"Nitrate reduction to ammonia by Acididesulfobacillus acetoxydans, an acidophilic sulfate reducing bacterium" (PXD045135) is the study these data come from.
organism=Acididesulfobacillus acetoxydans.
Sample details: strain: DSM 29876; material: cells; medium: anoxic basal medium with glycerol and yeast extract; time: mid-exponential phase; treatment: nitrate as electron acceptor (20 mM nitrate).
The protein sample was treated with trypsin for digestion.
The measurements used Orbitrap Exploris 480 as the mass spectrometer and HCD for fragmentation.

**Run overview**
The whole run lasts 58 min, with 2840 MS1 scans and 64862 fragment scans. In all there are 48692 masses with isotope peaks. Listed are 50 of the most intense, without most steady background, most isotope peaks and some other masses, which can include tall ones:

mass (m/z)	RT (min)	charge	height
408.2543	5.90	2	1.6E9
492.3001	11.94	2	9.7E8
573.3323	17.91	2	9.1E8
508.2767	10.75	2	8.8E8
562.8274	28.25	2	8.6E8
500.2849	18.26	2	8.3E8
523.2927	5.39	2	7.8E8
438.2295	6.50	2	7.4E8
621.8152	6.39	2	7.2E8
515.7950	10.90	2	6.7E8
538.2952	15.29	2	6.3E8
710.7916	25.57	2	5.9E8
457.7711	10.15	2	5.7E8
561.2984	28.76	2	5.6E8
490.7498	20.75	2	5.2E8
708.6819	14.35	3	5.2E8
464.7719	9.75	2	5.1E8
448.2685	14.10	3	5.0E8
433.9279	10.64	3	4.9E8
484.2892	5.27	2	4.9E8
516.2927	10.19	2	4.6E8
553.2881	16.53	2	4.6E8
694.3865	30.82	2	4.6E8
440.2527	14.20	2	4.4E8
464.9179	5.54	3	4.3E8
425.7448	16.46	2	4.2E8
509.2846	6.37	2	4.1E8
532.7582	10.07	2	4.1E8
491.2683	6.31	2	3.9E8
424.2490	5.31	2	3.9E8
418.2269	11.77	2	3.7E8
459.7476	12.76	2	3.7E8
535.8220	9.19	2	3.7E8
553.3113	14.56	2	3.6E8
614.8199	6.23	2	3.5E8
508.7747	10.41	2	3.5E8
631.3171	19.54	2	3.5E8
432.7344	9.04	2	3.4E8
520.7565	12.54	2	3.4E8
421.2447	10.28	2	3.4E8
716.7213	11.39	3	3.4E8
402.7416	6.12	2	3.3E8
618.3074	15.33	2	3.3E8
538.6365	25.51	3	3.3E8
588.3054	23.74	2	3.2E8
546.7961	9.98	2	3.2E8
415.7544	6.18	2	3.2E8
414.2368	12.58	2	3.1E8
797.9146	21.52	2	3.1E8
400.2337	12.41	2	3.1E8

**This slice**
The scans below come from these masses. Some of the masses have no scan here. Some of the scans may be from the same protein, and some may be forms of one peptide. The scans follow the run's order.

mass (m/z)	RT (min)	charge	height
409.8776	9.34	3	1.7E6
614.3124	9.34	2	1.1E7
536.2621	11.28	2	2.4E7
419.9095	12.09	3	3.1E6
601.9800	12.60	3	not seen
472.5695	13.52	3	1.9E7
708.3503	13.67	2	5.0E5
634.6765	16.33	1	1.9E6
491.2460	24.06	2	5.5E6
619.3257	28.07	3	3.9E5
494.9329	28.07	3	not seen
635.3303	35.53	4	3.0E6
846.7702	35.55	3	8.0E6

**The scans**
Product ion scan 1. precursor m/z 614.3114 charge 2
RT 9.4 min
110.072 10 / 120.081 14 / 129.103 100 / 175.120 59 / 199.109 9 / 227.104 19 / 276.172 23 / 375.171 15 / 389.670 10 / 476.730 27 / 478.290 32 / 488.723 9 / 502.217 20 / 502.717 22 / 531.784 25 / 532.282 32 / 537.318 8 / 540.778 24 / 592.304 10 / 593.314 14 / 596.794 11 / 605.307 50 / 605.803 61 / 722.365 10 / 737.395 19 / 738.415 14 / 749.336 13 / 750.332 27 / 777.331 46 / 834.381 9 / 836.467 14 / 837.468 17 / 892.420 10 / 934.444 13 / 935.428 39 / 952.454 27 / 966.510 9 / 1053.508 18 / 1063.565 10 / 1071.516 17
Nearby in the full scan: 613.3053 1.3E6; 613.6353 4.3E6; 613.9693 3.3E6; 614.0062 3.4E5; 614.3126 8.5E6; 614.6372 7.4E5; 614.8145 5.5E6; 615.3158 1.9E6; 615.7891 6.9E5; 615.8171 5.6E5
Leading candidate: FKTEEDFRR
Est. probability: 0.99
Source protein: Hdr-like menaquinol oxidoreductase iron-sulfur subunit 1 (DEACI_0675, A0A8S0XAK9)
Interpreted peaks: 120.081 -> Imm-F | 175.120 -> y1 | 276.172 -> b2 | 476.730 -> y7²⁺ | 478.290 -> y3 | 540.778 -> y8²⁺ | 593.314 -> y4 | 605.307 -> precursor-H2O²⁺ | 605.803 -> precursor-NH3²⁺ | 722.365 -> y5 | 750.332 -> b6 | 834.381 -> y6-NH3 | 934.444 -> y7-H2O | 935.428 -> y7-NH3 | 952.454 -> y7 | 1053.508 -> b8

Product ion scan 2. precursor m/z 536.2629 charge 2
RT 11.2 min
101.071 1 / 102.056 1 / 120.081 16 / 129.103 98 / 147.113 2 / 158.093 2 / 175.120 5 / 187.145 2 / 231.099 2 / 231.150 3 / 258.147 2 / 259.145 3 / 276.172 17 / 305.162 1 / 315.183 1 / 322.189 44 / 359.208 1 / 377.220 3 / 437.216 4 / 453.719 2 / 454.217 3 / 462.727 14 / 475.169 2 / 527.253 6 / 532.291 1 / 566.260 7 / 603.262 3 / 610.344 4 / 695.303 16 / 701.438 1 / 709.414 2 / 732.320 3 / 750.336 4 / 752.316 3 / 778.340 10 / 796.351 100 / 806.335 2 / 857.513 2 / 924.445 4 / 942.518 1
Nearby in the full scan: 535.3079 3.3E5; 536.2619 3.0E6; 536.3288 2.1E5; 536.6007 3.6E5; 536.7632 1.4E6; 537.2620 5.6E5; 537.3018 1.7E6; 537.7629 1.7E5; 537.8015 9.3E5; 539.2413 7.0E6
Against scan 1, this peptide measures about 156.10 Da lighter. Recurring here: scan 1's b2, b6 and y1. Moved by the same mass, divided by the ion's charge: scan 1's y3 to 322.189 (y2 here), y4 to 437.216 (y3 here), y5 to 566.260 (y4 here), y7 to 796.351 (y6 here), y8²⁺ to 462.727 (y7²⁺ here).
Leading candidate: FKTEEDFR
Est. probability: 0.99
Source protein: Hdr-like menaquinol oxidoreductase iron-sulfur subunit 1 (DEACI_0675, A0A8S0XAK9)
Interpreted peaks: 102.056 -> Imm-E | 120.081 -> Imm-F | 158.093 -> y1-NH3 | 175.120 -> y1 | 231.099 -> internal-TE | 259.145 -> b2-NH3 | 276.172 -> b2 | 305.162 -> y2-NH3 | 322.189 -> y2 | 359.208 -> b3-H2O | 377.220 -> b3 | 437.216 -> y3 | 453.719 -> y7-H2O²⁺ | 454.217 -> y7-NH3²⁺ | 462.727 -> y7²⁺ | 475.169 -> internal-TEED | 527.253 -> precursor-H2O²⁺ | 566.260 -> y4 | 695.303 -> y5 | 732.320 -> b6-H2O | 750.336 -> b6 | 778.340 -> y6-H2O | 796.351 -> y6 | 924.445 -> y7

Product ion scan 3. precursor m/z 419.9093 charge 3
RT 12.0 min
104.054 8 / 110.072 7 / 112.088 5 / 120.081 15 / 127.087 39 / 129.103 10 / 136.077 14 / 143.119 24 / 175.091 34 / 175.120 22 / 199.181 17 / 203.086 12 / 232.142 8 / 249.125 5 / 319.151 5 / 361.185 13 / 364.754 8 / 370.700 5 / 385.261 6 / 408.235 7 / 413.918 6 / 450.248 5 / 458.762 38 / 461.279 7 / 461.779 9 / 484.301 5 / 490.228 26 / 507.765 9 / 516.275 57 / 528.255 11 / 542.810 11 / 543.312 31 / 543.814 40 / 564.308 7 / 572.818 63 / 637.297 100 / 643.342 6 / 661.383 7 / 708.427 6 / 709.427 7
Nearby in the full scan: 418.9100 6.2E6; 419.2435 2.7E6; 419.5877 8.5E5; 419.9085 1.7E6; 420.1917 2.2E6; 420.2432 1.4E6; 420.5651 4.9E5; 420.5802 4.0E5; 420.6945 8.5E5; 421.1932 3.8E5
Leading candidate: ILDTHYAIRR
Est. probability: 0.99
Source protein: Hdr-like menaquinol oxidoreductase iron-sulfur subunit 1 (DEACI_0675, A0A8S0XAK9)
Interpreted peaks: 110.072 -> Imm-H | 112.088 -> Imm-R-NH3 | 136.077 -> Imm-Y | 175.120 -> y1 | 199.181 -> a2 | 408.235 -> y6²⁺ | 450.248 -> y7-NH3²⁺ | 458.762 -> y7²⁺ | 507.765 -> y8-NH3²⁺ | 516.275 -> y8²⁺ | 564.308 -> y9-NH3²⁺ | 572.818 -> y9²⁺ | 661.383 -> y5-NH3

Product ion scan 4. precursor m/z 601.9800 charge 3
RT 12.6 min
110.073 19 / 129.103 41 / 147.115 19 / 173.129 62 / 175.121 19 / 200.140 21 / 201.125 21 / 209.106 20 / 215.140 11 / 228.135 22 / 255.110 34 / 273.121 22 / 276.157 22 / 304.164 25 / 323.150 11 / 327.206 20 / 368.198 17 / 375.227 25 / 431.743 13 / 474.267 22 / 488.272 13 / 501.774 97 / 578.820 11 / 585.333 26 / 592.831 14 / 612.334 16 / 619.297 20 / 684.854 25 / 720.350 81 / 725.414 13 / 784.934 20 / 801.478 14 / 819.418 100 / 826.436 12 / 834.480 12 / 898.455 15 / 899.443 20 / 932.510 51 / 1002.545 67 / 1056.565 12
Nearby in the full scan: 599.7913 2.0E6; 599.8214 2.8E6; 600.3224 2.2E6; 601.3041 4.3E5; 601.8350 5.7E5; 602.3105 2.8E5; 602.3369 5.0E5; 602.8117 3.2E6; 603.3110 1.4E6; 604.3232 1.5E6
Leading candidate: AHNIPDFGPDSKHQIK
Est. probability: 0.90
Source protein: Hdr-like menaquinol oxidoreductase iron-sulfur subunit 1 (DEACI_0675, A0A8S0XAK9)
Interpreted peaks: 110.073 -> Imm-H | 129.103 -> y1-H2O | 147.115 -> y1 | 209.106 -> b2 | 323.150 -> b3 | 327.206 -> y5²⁺ | 578.820 -> y10²⁺ | 684.854 -> y12²⁺

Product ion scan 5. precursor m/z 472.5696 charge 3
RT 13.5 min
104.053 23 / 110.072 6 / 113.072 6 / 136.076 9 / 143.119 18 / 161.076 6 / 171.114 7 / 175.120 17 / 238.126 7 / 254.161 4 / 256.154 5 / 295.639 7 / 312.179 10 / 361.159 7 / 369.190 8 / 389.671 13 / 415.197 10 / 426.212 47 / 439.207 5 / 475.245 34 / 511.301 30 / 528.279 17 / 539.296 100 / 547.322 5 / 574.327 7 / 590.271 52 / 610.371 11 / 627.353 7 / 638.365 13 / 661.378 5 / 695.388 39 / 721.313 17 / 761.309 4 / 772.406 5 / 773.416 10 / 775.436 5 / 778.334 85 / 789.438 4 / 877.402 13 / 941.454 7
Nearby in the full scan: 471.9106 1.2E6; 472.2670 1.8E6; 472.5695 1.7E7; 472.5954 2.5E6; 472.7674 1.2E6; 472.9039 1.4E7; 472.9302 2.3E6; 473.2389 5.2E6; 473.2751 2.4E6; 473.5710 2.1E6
Leading candidate: RPDGIVGMDYHR
Est. probability: 0.99
Source protein: Hdr-like menaquinol oxidoreductase iron-sulfur subunit 1 (DEACI_0675, A0A8S0XAK9)
Interpreted peaks: 104.053 -> Imm-M | 110.072 -> Imm-H | 136.076 -> Imm-Y | 143.119 -> internal-GI-CO | 171.114 -> internal-GI | 175.120 -> y1 | 238.126 -> y3²⁺ | 254.161 -> b2 | 295.639 -> y4²⁺ | 312.179 -> y2 | 361.159 -> y5²⁺ | 369.190 -> b3 | 389.671 -> y6²⁺ | 426.212 -> b4 | 439.207 -> y7²⁺ | 475.245 -> y3 | 511.301 -> a5 | 539.296 -> b5 | 590.271 -> y4 | 610.371 -> a6 | 638.365 -> b6 | 695.388 -> b7 | 721.313 -> y5 | 761.309 -> y6-NH3 | 778.334 -> y6 | 877.402 -> y7 | 941.454 -> b9

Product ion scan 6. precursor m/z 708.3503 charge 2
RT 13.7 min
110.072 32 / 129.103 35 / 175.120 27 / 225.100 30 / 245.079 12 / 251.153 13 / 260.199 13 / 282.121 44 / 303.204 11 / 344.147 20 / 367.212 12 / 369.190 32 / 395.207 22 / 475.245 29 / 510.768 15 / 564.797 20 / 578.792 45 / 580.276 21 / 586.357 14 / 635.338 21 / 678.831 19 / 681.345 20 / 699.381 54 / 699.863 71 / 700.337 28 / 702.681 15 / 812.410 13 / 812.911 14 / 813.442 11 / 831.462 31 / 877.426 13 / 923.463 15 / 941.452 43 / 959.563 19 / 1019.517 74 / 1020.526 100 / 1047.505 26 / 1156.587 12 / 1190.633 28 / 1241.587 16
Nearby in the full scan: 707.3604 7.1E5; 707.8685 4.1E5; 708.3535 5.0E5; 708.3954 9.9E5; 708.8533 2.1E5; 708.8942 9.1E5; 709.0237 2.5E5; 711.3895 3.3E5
Same neutral mass as scan 5, in a different charge state and at about the same time. The peaks in common include scan 5's b3, b9, y1 and y3.
Leading candidate: RPDGIVGMDYHR
Est. probability: 0.90
Source protein: Hdr-like menaquinol oxidoreductase iron-sulfur subunit 1 (DEACI_0675, A0A8S0XAK9)
Interpreted peaks: 110.072 -> Imm-H | 175.120 -> y1 | 369.190 -> b3 | 475.245 -> y3 | 923.463 -> b9-H2O | 941.452 -> b9 | 1047.505 -> y9 | 1241.587 -> b11
Probable co-eluting peptide: EDVLKEAAEKGVK (2+), giving 245.079 -> b2 | 303.204 -> y3 | 344.147 -> b3 | 831.462 -> y8 | 959.563 -> y9

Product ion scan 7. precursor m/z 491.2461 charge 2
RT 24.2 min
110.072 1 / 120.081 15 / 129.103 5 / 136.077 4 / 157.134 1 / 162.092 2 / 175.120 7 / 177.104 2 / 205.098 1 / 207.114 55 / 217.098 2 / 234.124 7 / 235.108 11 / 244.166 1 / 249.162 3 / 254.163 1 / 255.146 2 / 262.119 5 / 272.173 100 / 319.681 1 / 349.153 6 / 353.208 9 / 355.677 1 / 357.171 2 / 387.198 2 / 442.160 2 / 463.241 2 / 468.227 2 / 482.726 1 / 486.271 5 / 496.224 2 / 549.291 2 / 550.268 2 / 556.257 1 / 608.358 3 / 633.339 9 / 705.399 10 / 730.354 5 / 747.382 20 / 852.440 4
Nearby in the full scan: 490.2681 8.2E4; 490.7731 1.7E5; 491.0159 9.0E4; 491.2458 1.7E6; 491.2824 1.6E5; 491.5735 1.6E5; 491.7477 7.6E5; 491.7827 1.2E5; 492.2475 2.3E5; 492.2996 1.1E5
Leading candidate: SFNFVDPR
Est. probability: 0.99
Source protein: Hdr-like menaquinol oxidoreductase iron-sulfur subunit 1 (DEACI_0675, A0A8S0XAK9)
Interpreted peaks: 120.081 -> Imm-F | 175.120 -> y1 | 207.114 -> a2 | 217.098 -> b2-H2O | 234.124 -> internal-FN-CO | 235.108 -> b2 | 254.163 -> y2-H2O | 255.146 -> y2-NH3 | 262.119 -> internal-FN | 272.173 -> y2 | 349.153 -> b3 | 387.198 -> y3 | 468.227 -> a4 | 482.726 -> precursor-NH3²⁺ | 486.271 -> y4 | 496.224 -> b4 | 633.339 -> y5 | 730.354 -> y6-NH3 | 747.382 -> y6

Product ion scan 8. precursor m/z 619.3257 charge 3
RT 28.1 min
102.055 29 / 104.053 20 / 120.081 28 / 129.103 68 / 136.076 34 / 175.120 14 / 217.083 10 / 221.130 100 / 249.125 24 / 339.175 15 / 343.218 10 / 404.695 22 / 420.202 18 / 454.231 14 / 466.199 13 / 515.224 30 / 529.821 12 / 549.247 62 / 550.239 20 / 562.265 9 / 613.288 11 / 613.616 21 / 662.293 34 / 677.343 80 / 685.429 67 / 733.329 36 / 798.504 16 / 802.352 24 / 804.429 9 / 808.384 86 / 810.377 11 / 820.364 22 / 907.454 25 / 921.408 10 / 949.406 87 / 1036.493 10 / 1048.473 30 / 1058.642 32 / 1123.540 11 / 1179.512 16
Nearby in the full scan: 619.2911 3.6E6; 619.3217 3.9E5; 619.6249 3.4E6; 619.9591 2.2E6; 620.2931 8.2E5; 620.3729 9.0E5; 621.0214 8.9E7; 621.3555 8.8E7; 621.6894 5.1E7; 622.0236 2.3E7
Leading candidate: TFYGVDDPYLPEAIKK
Est. probability: 0.90
Source protein: Hdr-like menaquinol oxidoreductase iron-sulfur subunit 1 (DEACI_0675, A0A8S0XAK9)
Interpreted peaks: 102.055 -> Imm-E | 120.081 -> Imm-F | 129.103 -> y1-H2O | 136.076 -> Imm-Y | 221.130 -> a2 | 249.125 -> b2 | 343.218 -> y6²⁺ | 529.821 -> y9²⁺ | 685.429 -> y6 | 798.504 -> y7 | 804.429 -> y14²⁺ | 1058.642 -> y9
Probable co-eluting peptide: RQDDFASEVMKEMNR (3+), giving 175.120 -> y1 | 420.202 -> y3 | 515.224 -> b4 | 549.247 -> y4 | 662.293 -> b5 | 677.343 -> y5 | 733.329 -> b6 | 808.384 -> y6 | 820.364 -> b7 | 907.454 -> y7 | 949.406 -> b8 | 1036.493 -> y8 | 1048.473 -> b9 | 1179.512 -> b10

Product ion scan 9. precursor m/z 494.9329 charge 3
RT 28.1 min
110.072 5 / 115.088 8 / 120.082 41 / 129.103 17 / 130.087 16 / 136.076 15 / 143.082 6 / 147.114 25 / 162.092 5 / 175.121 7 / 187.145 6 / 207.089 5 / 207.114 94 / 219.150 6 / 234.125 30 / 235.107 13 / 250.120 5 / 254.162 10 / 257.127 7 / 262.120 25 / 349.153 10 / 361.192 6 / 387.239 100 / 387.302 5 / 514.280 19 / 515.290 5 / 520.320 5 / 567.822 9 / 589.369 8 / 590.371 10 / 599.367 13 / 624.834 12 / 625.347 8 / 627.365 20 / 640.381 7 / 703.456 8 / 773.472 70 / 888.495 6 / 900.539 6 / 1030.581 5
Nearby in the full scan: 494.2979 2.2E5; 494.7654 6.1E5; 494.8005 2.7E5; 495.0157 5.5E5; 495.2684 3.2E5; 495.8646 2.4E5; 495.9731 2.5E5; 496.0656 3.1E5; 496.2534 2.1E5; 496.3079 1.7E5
Relative to scan 7, the neutral mass is about 501.30 Da heavier. The peaks in common include scan 7's b2 and b3. Shifted by that mass: scan 7's y2 to 773.472 (y6 here), y3 to 888.495 (y7 here).
Leading candidate: SFNFVDPRPYIK
Est. probability: 0.99
Source protein: Hdr-like menaquinol oxidoreductase iron-sulfur subunit 1 (DEACI_0675, A0A8S0XAK9)
Interpreted peaks: 120.082 -> Imm-F | 129.103 -> y1-H2O | 130.087 -> y1-NH3 | 136.076 -> Imm-Y | 147.114 -> y1 | 207.114 -> a2 | 234.125 -> internal-FN-CO | 235.107 -> b2 | 254.162 -> internal-PR | 262.120 -> internal-FN | 349.153 -> b3 | 361.192 -> internal-NFV | 387.239 -> y6²⁺ | 514.280 -> internal-PRPY | 520.320 -> y4 | 567.822 -> y9²⁺ | 627.365 -> internal-PRPYI | 773.472 -> y6 | 888.495 -> y7

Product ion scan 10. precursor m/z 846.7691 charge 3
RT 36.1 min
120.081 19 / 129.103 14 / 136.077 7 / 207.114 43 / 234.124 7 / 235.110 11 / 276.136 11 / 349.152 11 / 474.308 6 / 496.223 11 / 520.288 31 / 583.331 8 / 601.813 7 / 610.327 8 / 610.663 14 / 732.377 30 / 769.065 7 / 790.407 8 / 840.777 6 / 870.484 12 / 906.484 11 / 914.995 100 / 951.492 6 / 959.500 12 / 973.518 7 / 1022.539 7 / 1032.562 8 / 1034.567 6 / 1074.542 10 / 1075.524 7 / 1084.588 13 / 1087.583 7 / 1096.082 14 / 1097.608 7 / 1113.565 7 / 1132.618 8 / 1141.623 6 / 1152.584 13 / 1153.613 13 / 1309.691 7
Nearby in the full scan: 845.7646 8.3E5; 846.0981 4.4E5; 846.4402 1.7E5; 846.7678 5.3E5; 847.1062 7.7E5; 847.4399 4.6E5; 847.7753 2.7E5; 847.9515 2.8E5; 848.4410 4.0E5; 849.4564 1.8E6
Against scan 9, this peptide measures about 1055.51 Da heavier. Shared peaks include that scan's b2 and b3. Shifted by that mass, divided by the ion's charge: scan 9's y6²⁺ to 914.995 (y15²⁺ here).
Leading candidate: SFNFVDPRPYIKDINPDFPTR
Est. probability: 0.90
Source protein: Hdr-like menaquinol oxidoreductase iron-sulfur subunit 1 (DEACI_0675, A0A8S0XAK9)
Interpreted peaks: 120.081 -> Imm-F | 136.077 -> Imm-Y | 207.114 -> a2 | 235.110 -> b2 | 349.152 -> b3 | 496.223 -> b4 | 520.288 -> y4 | 601.813 -> y10²⁺ | 732.377 -> y6 | 790.407 -> b13²⁺ | 840.777 -> precursor-H2O³⁺ | 906.484 -> y15-NH3²⁺ | 914.995 -> y15²⁺ | 959.500 -> y8 | 1074.542 -> y9 | 1152.584 -> y19²⁺

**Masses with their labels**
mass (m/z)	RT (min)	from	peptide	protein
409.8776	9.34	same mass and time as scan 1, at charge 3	FKTEEDFRR	Hdr-like menaquinol oxidoreductase iron-sulfur subunit 1 (A0A8S0XAK9)
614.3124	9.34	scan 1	FKTEEDFRR	Hdr-like menaquinol oxidoreductase iron-sulfur subunit 1 (A0A8S0XAK9)
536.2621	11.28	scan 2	FKTEEDFR	Hdr-like menaquinol oxidoreductase iron-sulfur subunit 1 (A0A8S0XAK9)
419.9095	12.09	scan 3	ILDTHYAIRR	Hdr-like menaquinol oxidoreductase iron-sulfur subunit 1 (A0A8S0XAK9)
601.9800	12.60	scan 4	AHNIPDFGPDSKHQIK	Hdr-like menaquinol oxidoreductase iron-sulfur subunit 1 (A0A8S0XAK9)
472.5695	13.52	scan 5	RPDGIVGMDYHR	Hdr-like menaquinol oxidoreductase iron-sulfur subunit 1 (A0A8S0XAK9)
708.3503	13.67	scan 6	RPDGIVGMDYHR	Hdr-like menaquinol oxidoreductase iron-sulfur subunit 1 (A0A8S0XAK9)
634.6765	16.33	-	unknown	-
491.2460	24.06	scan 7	SFNFVDPR	Hdr-like menaquinol oxidoreductase iron-sulfur subunit 1 (A0A8S0XAK9)
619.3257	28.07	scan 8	TFYGVDDPYLPEAIKK	Hdr-like menaquinol oxidoreductase iron-sulfur subunit 1 (A0A8S0XAK9)
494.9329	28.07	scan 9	SFNFVDPRPYIK	Hdr-like menaquinol oxidoreductase iron-sulfur subunit 1 (A0A8S0XAK9)
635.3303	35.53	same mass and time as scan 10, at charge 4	SFNFVDPRPYIKDINPDFPTR	Hdr-like menaquinol oxidoreductase iron-sulfur subunit 1 (A0A8S0XAK9)
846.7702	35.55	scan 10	SFNFVDPRPYIKDINPDFPTR	Hdr-like menaquinol oxidoreductase iron-sulfur subunit 1 (A0A8S0XAK9)

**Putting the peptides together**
- Scans 1, 2, 3, 4, 5, 6, 7, 8, 9 and 10: 9 peptides of Hdr-like menaquinol oxidoreductase iron-sulfur subunit 1 (DEACI_0675, A0A8S0XAK9). These scans cover residues 66-74, 82-97, 107-122, 149-160, 177-197 and 243-252 of its 273 residues.